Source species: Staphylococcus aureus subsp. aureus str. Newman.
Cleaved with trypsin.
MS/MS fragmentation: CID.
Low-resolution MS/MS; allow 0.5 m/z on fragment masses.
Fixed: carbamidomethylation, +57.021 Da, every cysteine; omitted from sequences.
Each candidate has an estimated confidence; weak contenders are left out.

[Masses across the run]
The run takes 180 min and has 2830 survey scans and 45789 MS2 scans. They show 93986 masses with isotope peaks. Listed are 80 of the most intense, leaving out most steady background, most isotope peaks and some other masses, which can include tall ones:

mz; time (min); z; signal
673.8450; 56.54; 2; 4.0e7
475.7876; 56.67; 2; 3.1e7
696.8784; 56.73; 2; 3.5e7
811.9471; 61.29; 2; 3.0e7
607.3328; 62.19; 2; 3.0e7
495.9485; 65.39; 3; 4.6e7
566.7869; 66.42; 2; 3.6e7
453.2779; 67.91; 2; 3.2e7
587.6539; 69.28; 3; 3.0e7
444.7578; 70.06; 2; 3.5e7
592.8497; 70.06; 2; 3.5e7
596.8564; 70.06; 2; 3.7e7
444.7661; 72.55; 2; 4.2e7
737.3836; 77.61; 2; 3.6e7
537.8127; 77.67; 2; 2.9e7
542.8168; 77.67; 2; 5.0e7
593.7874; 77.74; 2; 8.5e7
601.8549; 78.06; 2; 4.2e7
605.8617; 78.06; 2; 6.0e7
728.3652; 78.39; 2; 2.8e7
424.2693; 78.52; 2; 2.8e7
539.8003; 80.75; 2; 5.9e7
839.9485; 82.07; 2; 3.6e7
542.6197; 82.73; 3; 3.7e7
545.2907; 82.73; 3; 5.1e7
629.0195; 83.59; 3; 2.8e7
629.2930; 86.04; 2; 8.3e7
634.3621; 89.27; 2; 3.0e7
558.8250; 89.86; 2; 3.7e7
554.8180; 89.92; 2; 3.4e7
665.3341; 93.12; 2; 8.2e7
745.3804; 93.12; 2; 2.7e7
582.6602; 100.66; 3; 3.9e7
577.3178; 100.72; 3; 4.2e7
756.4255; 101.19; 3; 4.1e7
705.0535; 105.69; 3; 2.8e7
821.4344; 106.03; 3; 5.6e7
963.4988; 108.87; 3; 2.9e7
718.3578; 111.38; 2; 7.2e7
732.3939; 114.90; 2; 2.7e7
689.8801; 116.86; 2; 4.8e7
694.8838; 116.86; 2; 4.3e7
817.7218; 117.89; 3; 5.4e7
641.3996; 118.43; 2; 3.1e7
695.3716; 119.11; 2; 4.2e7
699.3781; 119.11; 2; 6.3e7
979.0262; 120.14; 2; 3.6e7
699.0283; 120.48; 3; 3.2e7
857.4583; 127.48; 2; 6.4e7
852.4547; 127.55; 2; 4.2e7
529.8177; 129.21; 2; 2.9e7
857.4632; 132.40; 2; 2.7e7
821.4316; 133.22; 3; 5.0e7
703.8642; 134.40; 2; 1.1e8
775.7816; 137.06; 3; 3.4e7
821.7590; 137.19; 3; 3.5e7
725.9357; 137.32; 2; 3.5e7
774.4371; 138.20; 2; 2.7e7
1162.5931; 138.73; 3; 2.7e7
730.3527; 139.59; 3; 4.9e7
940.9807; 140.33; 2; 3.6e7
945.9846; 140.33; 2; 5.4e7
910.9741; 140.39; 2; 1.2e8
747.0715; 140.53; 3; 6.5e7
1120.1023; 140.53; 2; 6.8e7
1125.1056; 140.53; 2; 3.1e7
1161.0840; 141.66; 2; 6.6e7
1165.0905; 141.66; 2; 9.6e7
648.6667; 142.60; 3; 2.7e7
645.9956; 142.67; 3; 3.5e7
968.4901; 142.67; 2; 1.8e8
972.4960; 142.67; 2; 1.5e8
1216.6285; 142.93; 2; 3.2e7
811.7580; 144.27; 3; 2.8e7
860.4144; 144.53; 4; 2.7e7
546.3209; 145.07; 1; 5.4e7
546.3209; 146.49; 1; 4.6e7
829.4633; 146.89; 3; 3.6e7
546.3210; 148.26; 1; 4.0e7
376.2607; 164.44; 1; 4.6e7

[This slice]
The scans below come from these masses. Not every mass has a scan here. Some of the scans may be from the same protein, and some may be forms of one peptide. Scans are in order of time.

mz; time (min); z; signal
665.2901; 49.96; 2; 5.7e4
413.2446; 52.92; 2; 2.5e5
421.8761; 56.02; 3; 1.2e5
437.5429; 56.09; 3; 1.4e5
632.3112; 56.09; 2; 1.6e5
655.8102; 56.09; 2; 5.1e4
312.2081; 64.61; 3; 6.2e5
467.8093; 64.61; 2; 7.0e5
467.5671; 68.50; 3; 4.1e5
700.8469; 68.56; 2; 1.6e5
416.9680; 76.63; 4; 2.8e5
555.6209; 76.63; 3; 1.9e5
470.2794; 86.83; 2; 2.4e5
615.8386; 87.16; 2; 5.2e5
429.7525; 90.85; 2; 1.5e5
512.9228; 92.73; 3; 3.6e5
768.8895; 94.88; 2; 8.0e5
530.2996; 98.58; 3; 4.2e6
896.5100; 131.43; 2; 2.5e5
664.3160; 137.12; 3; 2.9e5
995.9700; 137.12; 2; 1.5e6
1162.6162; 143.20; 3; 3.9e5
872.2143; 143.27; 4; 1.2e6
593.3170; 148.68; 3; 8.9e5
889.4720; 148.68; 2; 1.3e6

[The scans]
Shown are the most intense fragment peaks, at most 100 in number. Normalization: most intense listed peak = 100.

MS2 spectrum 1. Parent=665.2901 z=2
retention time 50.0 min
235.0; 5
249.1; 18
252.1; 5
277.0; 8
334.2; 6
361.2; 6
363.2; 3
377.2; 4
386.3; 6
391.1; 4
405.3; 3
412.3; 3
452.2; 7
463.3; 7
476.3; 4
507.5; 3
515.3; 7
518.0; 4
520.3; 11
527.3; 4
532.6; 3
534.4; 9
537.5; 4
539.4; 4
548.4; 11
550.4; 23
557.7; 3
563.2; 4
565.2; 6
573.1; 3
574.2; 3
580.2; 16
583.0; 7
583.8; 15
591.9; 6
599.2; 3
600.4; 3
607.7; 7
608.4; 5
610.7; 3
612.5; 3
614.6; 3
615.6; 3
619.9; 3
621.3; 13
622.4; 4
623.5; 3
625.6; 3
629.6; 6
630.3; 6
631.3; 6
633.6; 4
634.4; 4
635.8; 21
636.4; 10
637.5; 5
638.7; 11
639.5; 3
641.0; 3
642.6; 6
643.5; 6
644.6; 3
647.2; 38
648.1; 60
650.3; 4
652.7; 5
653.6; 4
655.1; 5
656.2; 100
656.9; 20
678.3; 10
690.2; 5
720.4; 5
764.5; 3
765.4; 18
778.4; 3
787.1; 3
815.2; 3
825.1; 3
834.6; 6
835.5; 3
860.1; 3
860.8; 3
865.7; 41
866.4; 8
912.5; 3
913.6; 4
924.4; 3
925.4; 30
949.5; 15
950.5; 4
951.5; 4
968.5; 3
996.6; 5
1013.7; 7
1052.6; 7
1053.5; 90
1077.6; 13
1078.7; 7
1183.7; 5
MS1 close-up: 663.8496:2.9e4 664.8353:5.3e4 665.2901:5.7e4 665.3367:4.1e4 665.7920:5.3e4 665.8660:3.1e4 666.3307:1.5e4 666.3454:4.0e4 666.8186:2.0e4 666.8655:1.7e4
Assignment: YLGACSYECAK[Label:13C(6)15N(2)], 0.99
Annotated peaks:
* 386.3 = y3
* 515.3 = y4
* 678.3 = y5
* 765.4 = y6
* 925.4 = y7
* 1053.5 = y9
* 583.8 = y10(2+)
* 334.2 = b3
* 405.3 = b4
* 565.2 = b5
* 249.1 = a2
* 377.2 = a4
* 656.2 = precursor-H2O(2+)

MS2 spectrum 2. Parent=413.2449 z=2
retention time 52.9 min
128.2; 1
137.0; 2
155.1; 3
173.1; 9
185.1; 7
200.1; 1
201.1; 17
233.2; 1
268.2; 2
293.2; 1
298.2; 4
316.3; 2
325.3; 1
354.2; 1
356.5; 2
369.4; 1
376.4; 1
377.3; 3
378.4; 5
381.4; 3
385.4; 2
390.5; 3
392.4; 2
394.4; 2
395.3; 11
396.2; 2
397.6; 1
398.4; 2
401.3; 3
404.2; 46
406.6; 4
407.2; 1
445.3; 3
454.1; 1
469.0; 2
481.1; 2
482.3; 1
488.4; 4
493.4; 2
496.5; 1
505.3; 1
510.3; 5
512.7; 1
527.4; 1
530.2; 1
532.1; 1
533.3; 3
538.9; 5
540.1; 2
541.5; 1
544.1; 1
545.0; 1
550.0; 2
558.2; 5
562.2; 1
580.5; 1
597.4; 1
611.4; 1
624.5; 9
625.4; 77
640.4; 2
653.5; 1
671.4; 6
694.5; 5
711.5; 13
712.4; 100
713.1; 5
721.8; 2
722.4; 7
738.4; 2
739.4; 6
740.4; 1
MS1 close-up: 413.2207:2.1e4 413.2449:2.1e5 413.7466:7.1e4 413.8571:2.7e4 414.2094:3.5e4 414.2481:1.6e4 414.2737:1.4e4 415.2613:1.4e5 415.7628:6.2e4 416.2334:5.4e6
Assignment: ISDEILK[Label:13C(6)15N(2)], 0.99
Annotated peaks:
* 155.1 = y1
* 381.4 = y3
* 510.3 = y4
* 625.4 = y5
* 712.4 = y6
* 201.1 = b2
* 445.3 = b4
* 558.2 = b5
* 671.4 = b6
* 137.0 = y1-H2O
* 694.5 = y6-H2O
* 298.2 = b3-H2O
* 173.1 = a2
* 404.2 = precursor-H2O(2+)

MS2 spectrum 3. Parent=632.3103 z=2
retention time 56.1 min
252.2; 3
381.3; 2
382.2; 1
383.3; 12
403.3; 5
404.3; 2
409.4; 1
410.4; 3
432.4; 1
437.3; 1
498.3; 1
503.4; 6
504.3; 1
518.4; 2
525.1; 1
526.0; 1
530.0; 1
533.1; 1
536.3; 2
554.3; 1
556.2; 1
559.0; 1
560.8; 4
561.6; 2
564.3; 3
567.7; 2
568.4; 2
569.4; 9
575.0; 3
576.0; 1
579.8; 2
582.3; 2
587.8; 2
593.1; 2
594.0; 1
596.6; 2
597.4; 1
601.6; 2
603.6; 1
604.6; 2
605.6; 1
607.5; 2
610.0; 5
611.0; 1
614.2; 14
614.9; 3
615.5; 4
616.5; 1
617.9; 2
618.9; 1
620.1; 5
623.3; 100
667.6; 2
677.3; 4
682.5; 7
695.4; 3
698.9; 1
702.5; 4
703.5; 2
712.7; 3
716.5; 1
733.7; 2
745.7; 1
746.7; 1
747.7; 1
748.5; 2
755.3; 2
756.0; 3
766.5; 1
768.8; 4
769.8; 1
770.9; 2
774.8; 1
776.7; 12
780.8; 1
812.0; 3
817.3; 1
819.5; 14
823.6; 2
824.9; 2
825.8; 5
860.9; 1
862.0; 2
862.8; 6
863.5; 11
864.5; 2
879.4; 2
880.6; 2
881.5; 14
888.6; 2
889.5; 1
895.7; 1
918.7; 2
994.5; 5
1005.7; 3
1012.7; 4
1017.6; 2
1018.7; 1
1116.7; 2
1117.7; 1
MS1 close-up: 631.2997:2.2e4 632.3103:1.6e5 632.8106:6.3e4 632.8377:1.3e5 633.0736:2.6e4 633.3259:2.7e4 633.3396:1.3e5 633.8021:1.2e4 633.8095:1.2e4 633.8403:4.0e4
Assignment: EESVHLADMPK[Label:13C(6)15N(2)], 0.99
Annotated peaks:
* 252.2 = y2
* 383.3 = y3
* 569.4 = y5
* 682.5 = y6
* 819.5 = y7
* 410.4 = y7(2+)
* 1005.7 = y9
* 503.4 = y9(2+)
* 582.3 = b5
* 695.4 = b6
* 881.5 = b8
* 564.3 = b5-H2O
* 677.3 = b6-H2O
* 863.5 = b8-H2O
* 994.5 = b9-H2O
* 623.3 = precursor-H2O(2+)
* 864.5 = b8-H2O M+1

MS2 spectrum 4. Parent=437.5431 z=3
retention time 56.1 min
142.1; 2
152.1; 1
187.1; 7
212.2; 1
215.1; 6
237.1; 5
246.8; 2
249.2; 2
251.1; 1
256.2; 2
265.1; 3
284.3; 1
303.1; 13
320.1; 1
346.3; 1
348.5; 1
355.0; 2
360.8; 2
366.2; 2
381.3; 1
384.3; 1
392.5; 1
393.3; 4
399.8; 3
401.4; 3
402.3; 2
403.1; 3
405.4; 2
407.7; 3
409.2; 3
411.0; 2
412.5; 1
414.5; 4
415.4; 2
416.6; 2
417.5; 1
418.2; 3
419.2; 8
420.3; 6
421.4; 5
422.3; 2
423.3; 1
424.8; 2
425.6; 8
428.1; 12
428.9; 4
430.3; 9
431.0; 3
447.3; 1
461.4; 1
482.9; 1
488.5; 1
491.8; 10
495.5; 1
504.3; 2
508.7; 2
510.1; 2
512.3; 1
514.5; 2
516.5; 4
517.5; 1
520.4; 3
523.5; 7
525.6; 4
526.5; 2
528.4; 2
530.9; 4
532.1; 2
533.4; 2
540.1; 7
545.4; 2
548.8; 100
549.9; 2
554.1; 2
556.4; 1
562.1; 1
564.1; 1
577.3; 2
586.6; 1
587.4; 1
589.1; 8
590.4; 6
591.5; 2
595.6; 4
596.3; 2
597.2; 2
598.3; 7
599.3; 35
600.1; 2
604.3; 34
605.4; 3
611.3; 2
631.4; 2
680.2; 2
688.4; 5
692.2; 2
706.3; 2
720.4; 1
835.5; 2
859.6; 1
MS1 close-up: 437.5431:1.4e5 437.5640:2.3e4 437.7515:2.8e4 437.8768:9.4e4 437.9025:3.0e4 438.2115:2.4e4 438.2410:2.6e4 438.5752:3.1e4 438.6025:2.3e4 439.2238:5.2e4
Assignment: LTNFDDLHQHA, 0.99
Annotated peaks:
* 303.1 = y5(2+)
* 418.2 = y7(2+)
* 491.8 = y8(2+)
* 548.8 = y9(2+)
* 599.3 = y10(2+)
* 215.1 = b2
* 706.3 = b6
* 187.1 = a2

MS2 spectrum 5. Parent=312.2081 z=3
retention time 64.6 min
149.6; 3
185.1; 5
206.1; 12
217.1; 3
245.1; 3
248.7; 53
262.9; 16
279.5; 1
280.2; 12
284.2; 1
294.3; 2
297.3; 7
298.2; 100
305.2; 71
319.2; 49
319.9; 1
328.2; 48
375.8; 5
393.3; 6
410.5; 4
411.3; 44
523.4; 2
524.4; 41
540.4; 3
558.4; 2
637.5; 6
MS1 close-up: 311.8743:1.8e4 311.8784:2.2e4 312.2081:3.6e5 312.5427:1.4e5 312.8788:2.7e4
Assignment: LR[Label:13C(6)15N(4)]PFLLR[Label:13C(6)15N(4)], 0.99
Annotated peaks:
* 185.1 = y1
* 298.2 = y2
* 149.6 = y2(2+)
* 411.3 = y3
* 206.1 = y3(2+)
* 558.4 = y4
* 328.2 = y5(2+)
* 524.4 = b4
* 262.9 = b4(2+)
* 637.5 = b5
* 319.2 = b5(2+)
* 375.8 = b6(2+)
* 393.3 = y3-H2O
* 280.2 = b2 or y2-H2O

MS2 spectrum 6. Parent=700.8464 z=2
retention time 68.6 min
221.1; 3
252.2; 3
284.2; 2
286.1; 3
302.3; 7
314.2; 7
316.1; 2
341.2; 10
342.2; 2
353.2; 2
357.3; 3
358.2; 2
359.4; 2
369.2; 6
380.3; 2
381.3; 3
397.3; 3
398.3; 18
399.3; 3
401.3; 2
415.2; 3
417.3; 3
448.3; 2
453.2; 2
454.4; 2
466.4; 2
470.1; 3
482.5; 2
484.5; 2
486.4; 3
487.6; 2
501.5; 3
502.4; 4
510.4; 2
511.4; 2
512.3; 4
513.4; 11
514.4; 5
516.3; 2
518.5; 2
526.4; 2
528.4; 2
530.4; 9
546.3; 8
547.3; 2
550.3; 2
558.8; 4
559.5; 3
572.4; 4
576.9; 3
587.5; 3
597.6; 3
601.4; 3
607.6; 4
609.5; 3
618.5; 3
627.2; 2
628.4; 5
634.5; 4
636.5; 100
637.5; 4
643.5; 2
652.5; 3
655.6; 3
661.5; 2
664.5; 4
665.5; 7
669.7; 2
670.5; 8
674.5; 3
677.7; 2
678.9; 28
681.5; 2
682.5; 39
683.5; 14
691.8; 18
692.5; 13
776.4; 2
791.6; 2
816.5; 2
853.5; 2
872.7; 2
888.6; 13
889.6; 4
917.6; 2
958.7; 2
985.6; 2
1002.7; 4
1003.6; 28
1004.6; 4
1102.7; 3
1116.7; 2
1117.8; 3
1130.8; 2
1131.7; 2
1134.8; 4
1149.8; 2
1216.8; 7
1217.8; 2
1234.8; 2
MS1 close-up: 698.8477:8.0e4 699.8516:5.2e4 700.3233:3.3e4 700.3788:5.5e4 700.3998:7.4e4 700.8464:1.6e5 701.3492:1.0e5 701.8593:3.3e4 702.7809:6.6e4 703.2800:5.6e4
Assignment: TFMNLR[Label:13C(6)15N(4)]DDVNR[Label:13C(6)15N(4)], 0.99
Annotated peaks:
* 398.3 = y3
* 513.4 = y4
* 628.4 = y5
* 454.4 = y7(2+)
* 511.4 = y8(2+)
* 888.6 = b7
* 1003.6 = b8
* 1102.7 = b9
* 1216.8 = b10
* 1134.8 = y9-H2O
* 985.6 = b8-H2O
* 466.4 = a4
* 691.8 = precursor-H2O(2+)
* 399.3 = y3 M+1
* 1217.8 = b10 M+1

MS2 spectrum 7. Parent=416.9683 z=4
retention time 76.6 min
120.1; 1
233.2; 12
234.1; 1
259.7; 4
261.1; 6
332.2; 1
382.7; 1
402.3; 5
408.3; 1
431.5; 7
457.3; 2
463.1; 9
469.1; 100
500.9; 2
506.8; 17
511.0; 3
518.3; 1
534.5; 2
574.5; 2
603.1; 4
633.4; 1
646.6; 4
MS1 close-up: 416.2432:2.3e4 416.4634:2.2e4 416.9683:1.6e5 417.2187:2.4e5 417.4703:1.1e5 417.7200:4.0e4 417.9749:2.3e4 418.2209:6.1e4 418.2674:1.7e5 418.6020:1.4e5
Assignment: FLLSHGFVMDGEGKK, 0.99
Annotated peaks:
* 259.7 = y5(2+)
* 534.5 = y10(2+)
* 646.6 = y12(2+)
* 431.5 = y12(3+)
* 469.1 = y13(3+)
* 506.8 = y14(3+)
* 261.1 = b2
* 574.5 = b10(2+)
* 463.1 = y13-H2O(3+)
* 233.2 = a2

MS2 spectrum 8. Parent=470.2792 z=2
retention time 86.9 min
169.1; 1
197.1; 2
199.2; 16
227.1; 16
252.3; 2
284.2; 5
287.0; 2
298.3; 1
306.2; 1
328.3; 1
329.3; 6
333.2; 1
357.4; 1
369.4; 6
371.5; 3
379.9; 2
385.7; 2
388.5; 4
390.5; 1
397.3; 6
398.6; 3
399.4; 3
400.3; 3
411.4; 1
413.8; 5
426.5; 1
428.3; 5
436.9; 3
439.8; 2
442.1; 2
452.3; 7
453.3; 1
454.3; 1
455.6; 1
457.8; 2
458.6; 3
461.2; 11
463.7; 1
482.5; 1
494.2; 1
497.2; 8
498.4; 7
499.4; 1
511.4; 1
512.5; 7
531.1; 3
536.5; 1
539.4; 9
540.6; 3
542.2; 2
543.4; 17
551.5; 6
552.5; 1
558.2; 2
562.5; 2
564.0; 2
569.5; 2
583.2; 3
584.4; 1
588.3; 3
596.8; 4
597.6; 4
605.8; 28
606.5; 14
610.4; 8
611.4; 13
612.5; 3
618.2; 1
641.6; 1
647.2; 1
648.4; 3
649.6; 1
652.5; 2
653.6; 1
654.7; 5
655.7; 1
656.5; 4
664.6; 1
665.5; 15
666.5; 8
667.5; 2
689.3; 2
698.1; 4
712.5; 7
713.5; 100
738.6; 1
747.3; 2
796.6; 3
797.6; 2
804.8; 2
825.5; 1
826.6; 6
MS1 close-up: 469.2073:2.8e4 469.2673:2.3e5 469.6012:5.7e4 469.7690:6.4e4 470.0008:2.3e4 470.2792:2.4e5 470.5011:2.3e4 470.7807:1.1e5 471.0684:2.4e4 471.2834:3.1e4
Assignment: ILGLDVGSR[Label:13C(6)15N(4)], 0.99
Annotated peaks:
* 329.3 = y3
* 428.3 = y4
* 543.4 = y5
* 656.5 = y6
* 713.5 = y7
* 826.6 = y8
* 227.1 = b2
* 284.2 = b3
* 397.3 = b4
* 512.5 = b5
* 611.4 = b6
* 199.2 = a2
* 461.2 = precursor-H2O(2+)
* 612.5 = b6 M+1

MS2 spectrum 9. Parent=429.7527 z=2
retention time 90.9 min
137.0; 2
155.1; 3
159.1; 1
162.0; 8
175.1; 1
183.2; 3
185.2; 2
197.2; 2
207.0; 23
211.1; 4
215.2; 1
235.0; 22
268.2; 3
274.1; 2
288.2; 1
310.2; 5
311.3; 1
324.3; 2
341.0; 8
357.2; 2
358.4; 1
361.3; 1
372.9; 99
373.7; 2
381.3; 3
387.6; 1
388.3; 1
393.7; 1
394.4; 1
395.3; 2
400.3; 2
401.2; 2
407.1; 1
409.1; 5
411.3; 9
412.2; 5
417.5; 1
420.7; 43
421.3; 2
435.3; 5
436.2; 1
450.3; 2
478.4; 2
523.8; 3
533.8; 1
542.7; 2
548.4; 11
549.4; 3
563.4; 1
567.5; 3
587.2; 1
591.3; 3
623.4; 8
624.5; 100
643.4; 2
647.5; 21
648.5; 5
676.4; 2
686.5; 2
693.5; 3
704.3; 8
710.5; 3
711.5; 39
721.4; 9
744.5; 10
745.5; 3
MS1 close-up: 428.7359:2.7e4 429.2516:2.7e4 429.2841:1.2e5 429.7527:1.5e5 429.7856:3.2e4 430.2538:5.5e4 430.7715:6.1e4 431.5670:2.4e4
Assignment: FSGWLLK[Label:13C(6)15N(2)], 0.99
Annotated peaks:
* 155.1 = y1
* 268.2 = y2
* 381.3 = y3
* 567.5 = y4
* 624.5 = y5
* 711.5 = y6
* 235.0 = b2
* 591.3 = b5
* 704.3 = b6
* 693.5 = y6-H2O
* 686.5 = b6-H2O
* 207.0 = a2
* 420.7 = precursor-H2O(2+)

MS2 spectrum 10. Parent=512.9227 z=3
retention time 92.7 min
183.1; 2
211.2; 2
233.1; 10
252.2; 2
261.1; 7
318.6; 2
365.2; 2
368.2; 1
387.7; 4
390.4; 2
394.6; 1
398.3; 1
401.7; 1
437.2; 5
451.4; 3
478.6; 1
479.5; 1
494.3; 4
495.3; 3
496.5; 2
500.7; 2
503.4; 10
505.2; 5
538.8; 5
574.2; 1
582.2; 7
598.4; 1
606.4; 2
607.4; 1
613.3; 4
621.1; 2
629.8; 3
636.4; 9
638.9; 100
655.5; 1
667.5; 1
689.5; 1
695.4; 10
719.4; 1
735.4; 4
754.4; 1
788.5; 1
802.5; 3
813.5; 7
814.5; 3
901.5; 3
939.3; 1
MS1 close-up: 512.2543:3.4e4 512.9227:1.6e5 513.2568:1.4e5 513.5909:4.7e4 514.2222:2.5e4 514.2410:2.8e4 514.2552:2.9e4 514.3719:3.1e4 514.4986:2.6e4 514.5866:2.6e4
Assignment: FLLSHGFVMDGEGK, 0.99
Annotated peaks:
* 505.2 = y5
* 636.4 = y6
* 735.4 = y7
* 538.8 = y10(2+)
* 582.2 = y11(2+)
* 638.9 = y12(2+)
* 695.4 = y13(2+)
* 261.1 = b2
* 802.5 = b7
* 901.5 = b8
* 451.4 = b8(2+)
* 629.8 = y12-H2O(2+)
* 233.1 = a2

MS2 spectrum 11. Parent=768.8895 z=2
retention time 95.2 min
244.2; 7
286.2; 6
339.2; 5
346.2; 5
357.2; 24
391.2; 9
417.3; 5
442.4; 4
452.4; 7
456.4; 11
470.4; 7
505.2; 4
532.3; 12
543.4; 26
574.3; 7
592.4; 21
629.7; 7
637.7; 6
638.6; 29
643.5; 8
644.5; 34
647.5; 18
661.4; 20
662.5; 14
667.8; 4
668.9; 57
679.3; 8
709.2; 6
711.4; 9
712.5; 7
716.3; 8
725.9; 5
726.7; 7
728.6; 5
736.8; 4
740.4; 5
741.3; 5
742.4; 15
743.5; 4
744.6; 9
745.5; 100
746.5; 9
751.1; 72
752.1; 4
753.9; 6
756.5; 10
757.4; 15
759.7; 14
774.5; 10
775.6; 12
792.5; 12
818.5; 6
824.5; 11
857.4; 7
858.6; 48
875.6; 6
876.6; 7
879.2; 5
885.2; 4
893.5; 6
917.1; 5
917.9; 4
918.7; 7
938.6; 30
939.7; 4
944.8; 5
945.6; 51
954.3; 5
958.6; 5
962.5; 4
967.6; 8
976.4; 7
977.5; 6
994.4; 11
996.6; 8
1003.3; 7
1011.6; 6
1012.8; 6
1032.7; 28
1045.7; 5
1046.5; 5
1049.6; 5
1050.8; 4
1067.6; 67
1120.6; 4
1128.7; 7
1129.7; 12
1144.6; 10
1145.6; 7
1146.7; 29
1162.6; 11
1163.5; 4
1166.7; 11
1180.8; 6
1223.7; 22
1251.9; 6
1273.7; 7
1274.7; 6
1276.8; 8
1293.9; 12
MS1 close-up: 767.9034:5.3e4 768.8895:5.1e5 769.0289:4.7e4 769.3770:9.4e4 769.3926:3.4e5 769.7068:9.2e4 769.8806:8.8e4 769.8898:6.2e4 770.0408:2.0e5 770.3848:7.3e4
Assignment: GWFNSSITTSVATR[Label:13C(6)15N(4)], 0.99
Annotated peaks:
* 286.2 = y2
* 357.2 = y3
* 456.4 = y4
* 543.4 = y5
* 644.5 = y6
* 745.5 = y7
* 858.6 = y8
* 945.6 = y9
* 1032.7 = y10
* 1146.7 = y11
* 647.5 = y12(2+)
* 244.2 = b2
* 391.2 = b3
* 505.2 = b4
* 592.4 = b5
* 792.5 = b7
* 893.5 = b8
* 994.4 = b9
* 1180.8 = b11
* 1128.7 = y11-H2O
* 1129.7 = y11-NH3
* 1276.8 = y12-NH3
* 574.3 = b5-H2O
* 661.4 = b6-H2O
* 774.5 = b7-H2O
* 875.6 = b8-H2O
* 876.6 = b8-NH3
* 1162.6 = b11-H2O
* 1223.7 = a12
* 746.5 = y7 M+1
* 1163.5 = b11-H2O M+1

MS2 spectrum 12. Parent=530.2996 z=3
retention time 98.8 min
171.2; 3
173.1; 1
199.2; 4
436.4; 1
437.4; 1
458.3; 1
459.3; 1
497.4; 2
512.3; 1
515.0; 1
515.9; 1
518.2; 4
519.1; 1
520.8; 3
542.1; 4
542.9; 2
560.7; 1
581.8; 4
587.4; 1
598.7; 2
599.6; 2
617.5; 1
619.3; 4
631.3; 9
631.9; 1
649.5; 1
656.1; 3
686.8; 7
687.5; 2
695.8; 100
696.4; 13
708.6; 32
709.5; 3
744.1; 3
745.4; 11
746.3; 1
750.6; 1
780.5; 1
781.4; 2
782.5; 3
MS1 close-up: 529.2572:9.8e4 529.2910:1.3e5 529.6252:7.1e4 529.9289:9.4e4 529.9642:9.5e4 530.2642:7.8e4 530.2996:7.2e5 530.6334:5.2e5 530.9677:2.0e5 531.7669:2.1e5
Assignment: VVEVDQALLDK[Label:13C(6)15N(2)]WR[Label:13C(6)15N(4)], 0.70 or other, 0.30
Annotated peaks:
* 581.8 = y9(2+)
* 631.3 = y10(2+)
* 695.8 = y11(2+)
* 745.4 = y12(2+)
* 199.2 = b2
* 686.8 = y11-H2O(2+)
* 171.2 = a2

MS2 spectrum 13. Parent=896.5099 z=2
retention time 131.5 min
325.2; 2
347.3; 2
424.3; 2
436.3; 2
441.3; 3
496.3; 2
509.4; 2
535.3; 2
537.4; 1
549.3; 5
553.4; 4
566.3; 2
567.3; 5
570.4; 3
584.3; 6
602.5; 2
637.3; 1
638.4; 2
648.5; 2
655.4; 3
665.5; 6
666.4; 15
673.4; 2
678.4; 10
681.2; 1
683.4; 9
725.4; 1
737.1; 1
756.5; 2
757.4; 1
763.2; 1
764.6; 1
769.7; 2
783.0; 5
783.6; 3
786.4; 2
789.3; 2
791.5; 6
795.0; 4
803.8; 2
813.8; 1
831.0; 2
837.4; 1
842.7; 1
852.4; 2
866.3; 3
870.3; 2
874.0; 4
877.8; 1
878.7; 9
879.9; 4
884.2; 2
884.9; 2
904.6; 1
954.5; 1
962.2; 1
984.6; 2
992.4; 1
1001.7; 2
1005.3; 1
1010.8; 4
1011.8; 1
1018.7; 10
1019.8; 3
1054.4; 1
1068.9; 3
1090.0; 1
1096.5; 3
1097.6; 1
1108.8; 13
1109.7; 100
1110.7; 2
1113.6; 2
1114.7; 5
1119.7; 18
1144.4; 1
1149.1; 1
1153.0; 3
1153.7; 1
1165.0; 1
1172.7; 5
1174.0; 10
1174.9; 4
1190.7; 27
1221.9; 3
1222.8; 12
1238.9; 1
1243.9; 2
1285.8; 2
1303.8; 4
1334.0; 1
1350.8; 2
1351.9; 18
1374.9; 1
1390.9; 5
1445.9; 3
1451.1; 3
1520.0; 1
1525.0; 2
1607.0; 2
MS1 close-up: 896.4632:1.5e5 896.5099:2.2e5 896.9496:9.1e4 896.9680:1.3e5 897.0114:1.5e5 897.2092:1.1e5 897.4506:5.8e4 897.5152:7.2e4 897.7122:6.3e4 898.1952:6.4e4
Assignment: AVGNVEIPQDAFLAVLK[Label:13C(6)15N(2)], 0.99
Annotated peaks:
* 1109.7 = y10
* 1222.8 = y11
* 1351.9 = y12
* 1451.1 = y13
* 783.0 = y14(2+)
* 441.3 = b5
* 570.4 = b6
* 683.4 = b7
* 424.3 = b5-NH3
* 553.4 = b6-NH3
* 665.5 = b7-H2O
* 666.4 = b7-NH3
* 655.4 = a7
* 1110.7 = y10 M+1

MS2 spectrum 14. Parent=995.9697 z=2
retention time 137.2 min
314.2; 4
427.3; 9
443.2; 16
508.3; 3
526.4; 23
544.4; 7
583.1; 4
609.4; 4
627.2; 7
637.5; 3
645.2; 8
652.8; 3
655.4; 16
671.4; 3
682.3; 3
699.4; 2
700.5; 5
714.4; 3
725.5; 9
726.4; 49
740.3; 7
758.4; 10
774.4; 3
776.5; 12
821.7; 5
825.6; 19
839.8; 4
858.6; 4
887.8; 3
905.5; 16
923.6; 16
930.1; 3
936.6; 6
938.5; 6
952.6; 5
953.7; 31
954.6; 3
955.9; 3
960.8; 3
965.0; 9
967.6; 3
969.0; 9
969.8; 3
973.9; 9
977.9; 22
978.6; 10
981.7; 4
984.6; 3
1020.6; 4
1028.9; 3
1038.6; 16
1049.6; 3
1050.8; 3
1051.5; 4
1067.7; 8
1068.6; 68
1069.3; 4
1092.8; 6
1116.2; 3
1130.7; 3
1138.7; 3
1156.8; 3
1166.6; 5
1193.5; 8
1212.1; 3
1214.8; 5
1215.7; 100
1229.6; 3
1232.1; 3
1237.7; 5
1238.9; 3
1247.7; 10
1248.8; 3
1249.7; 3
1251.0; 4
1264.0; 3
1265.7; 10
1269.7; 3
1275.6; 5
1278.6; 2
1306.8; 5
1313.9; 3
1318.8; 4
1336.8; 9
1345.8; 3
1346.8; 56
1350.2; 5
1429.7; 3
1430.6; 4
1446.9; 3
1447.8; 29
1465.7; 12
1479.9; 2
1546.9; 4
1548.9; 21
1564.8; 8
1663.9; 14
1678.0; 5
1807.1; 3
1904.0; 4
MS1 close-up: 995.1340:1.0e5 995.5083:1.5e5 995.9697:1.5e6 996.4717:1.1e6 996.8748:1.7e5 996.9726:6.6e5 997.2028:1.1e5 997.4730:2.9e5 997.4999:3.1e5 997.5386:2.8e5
Assignment: PTEDTTMFDQVAEVIER[Label:13C(6)15N(4)], 0.99
Annotated peaks:
* 314.2 = y2
* 427.3 = y3
* 526.4 = y4
* 655.4 = y5
* 726.4 = y6
* 825.6 = y7
* 953.7 = y8
* 1068.6 = y9
* 1215.7 = y10
* 1346.8 = y11
* 1447.8 = y12
* 1548.9 = y13
* 1663.9 = y14
* 443.2 = b4
* 544.4 = b5
* 645.2 = b6
* 776.5 = b7
* 923.6 = b8
* 1038.6 = b9
* 1166.6 = b10
* 1265.7 = b11
* 1336.8 = b12
* 1465.7 = b13
* 1564.8 = b14
* 637.5 = y5-H2O
* 936.6 = y8-NH3
* 1051.5 = y9-NH3
* 1429.7 = y12-H2O
* 758.4 = b7-H2O
* 905.5 = b8-H2O
* 1020.6 = b9-H2O
* 1247.7 = b11-H2O
* 1318.8 = b12-H2O
* 1546.9 = b14-H2O
* 954.6 = y8 M+1
* 1248.8 = b11-H2O M+1

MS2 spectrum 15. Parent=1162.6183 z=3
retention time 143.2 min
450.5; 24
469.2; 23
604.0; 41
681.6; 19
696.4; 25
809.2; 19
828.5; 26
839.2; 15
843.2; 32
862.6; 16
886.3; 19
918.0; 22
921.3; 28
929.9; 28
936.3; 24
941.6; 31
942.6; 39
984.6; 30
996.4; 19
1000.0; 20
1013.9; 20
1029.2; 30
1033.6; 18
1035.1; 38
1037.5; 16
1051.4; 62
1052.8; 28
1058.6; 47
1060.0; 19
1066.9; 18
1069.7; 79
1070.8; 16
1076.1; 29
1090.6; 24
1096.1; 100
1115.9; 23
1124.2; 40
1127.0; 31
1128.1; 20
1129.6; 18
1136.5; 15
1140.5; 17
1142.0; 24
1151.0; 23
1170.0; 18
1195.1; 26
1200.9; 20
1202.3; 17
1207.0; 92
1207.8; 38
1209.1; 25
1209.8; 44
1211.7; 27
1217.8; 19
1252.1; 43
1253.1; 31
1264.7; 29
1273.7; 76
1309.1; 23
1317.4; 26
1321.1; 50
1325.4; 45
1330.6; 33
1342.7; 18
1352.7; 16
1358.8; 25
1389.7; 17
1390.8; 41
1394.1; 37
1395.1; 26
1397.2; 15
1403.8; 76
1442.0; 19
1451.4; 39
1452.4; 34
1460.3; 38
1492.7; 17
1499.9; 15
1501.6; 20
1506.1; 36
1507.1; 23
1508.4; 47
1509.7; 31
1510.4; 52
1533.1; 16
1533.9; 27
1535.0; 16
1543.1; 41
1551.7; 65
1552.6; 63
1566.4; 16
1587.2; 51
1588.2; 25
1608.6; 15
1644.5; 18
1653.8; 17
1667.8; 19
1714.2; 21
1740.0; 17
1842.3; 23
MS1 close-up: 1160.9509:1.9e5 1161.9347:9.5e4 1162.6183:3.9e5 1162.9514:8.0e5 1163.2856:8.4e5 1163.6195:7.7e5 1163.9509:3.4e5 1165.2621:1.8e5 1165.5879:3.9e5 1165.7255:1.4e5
Assignment: VTIASNDK[Label:13C(6)15N(2)]FNASEFLTSFDALHQLFIVSQVK[Label:13C(6)15N(2)], 0.99
Annotated peaks:
* 469.2 = y4
* 681.6 = y6
* 828.5 = y7
* 941.6 = y8
* 1069.7 = y9
* 1207.0 = y10
* 604.0 = y10(2+)
* 1390.8 = y12
* 1506.1 = y13
* 1740.0 = y15
* 921.3 = y16(2+)
* 1051.4 = y18(2+)
* 1115.9 = y19(2+)
* 1195.1 = y21(2+)
* 1252.1 = y22(2+)
* 1325.4 = y23(2+)
* 1551.7 = y27(2+)
* 1587.2 = y28(2+)
* 1058.6 = y28(3+)
* 1096.1 = y29(3+)
* 984.6 = b9
* 1140.5 = b21(2+)
* 1209.1 = b22(2+)
* 1509.7 = b27(2+)
* 1070.8 = y9 M+1
* 1207.8 = y10 M+1
* 1507.1 = y13 M+1

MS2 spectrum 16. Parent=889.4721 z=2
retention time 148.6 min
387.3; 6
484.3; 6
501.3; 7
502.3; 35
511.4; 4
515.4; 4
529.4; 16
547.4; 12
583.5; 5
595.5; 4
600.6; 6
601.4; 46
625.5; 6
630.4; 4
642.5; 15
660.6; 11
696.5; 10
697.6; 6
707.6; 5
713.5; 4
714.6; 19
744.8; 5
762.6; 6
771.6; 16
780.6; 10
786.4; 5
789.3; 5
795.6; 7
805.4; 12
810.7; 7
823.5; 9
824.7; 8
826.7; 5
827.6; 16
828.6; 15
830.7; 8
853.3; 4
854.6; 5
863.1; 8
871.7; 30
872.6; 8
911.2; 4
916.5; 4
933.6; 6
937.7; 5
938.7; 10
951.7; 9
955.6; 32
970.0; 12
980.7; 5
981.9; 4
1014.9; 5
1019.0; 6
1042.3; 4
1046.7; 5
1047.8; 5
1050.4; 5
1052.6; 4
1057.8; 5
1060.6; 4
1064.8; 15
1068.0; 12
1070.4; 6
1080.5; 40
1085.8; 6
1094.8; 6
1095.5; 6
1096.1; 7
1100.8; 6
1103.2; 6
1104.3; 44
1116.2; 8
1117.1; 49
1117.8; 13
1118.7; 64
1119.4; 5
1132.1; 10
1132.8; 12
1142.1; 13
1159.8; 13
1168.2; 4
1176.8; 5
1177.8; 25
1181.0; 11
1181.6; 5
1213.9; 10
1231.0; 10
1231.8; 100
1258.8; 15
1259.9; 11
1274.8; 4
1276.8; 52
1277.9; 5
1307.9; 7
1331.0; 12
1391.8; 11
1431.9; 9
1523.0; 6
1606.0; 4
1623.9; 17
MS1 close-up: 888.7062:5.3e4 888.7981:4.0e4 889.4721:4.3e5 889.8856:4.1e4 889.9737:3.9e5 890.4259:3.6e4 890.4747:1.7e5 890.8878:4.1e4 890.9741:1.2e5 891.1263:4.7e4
Assignment: SMQTVLYQILVDMTK[Label:13C(6)15N(2)], 0.99
Annotated peaks:
* 387.3 = y3
* 502.3 = y4
* 601.4 = y5
* 714.6 = y6
* 827.6 = y7
* 955.6 = y8
* 1118.7 = y9
* 1231.8 = y10
* 1331.0 = y11
* 1431.9 = y12
* 780.6 = y13(2+)
* 547.4 = b5
* 660.6 = b6
* 823.5 = b7
* 1064.8 = b9
* 1177.8 = b10
* 1276.8 = b11
* 1391.8 = b12
* 1623.9 = b14
* 484.3 = y4-H2O
* 583.5 = y5-H2O
* 696.5 = y6-H2O
* 937.7 = y8-H2O
* 938.7 = y8-NH3
* 1100.8 = y9-H2O
* 771.6 = y13-H2O(2+)
* 529.4 = b5-H2O
* 642.5 = b6-H2O
* 805.4 = b7-H2O
* 933.6 = b8-H2O
* 1046.7 = b9-H2O
* 1159.8 = b10-H2O
* 1258.8 = b11-H2O
* 1606.0 = b14-H2O
* 697.6 = y6-H2O M+1
* 1259.9 = b11-H2O M+1
* 1277.9 = b11 M+1

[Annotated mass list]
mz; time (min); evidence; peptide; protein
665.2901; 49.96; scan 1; YLGACSYECAK[Label:13C(6)15N(2)]; trhO
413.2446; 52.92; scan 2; ISDEILK[Label:13C(6)15N(2)]; ileS
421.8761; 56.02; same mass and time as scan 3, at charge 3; EESVHLADMPK[Label:13C(6)15N(2)]; ileS
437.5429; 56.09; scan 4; LTNFDDLHQHA; trhO
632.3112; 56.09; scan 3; EESVHLADMPK[Label:13C(6)15N(2)]; ileS
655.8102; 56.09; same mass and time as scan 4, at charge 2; LTNFDDLHQHA; trhO
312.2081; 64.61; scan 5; LR[Label:13C(6)15N(4)]PFLLR[Label:13C(6)15N(4)]; Uncharacterized protein (A0A0H3K7R0)
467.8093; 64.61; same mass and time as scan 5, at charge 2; LR[Label:13C(6)15N(4)]PFLLR[Label:13C(6)15N(4)]; Uncharacterized protein (A0A0H3K7R0)
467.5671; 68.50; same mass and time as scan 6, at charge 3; TFMNLR[Label:13C(6)15N(4)]DDVNR[Label:13C(6)15N(4)]; ileS
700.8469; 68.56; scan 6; TFMNLR[Label:13C(6)15N(4)]DDVNR[Label:13C(6)15N(4)]; ileS
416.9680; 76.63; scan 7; FLLSHGFVMDGEGKK; ileS
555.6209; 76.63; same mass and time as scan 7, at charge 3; FLLSHGFVMDGEGKK; ileS
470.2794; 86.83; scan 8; ILGLDVGSR[Label:13C(6)15N(4)]; NWMN_1517
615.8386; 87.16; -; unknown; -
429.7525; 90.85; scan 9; FSGWLLK[Label:13C(6)15N(2)]; trhO
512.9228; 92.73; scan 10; FLLSHGFVMDGEGK; ileS
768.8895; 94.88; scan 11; GWFNSSITTSVATR[Label:13C(6)15N(4)]; ileS
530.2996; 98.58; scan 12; VVEVDQALLDK[Label:13C(6)15N(2)]WR[Label:13C(6)15N(4)] (uncertain); ileS, if the peptide is right
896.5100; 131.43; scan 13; AVGNVEIPQDAFLAVLK[Label:13C(6)15N(2)]; lepA
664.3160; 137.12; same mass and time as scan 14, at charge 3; PTEDTTMFDQVAEVIER[Label:13C(6)15N(4)]; Uncharacterized protein (A0A0H3K7R0)
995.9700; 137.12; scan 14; PTEDTTMFDQVAEVIER[Label:13C(6)15N(4)]; Uncharacterized protein (A0A0H3K7R0)
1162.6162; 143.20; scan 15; VTIASNDK[Label:13C(6)15N(2)]FNASEFLTSFDALHQLFIVSQVK[Label:13C(6)15N(2)]; ileS
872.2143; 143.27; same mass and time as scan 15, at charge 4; VTIASNDK[Label:13C(6)15N(2)]FNASEFLTSFDALHQLFIVSQVK[Label:13C(6)15N(2)]; ileS
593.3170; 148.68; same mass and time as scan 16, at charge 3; SMQTVLYQILVDMTK[Label:13C(6)15N(2)]; ileS
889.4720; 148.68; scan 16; SMQTVLYQILVDMTK[Label:13C(6)15N(2)]; ileS

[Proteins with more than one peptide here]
- Scans 1, 4 and 9: 3 peptides of tRNA uridine(34) hydroxylase (trhO, A6QKH7). These scans cover residues 186-192, 277-287 and 308-318 of its 318 residues.
- Scans 2, 3, 6, 7, 10, 11, 15 and 16: 8 peptides of Isoleucine--tRNA ligase (ileS, A6QG93). These scans cover residues 561-574, 581-595, 633-639, 740-754, 776-786, 800-810 and 829-859 of its 917 residues. Scan 12 may belong here too.
- Scans 5 and 14: 2 peptides of Uncharacterized protein (NWMN_0807, A0A0H3K7R0). These scans cover residues 2-25 of its 80 residues.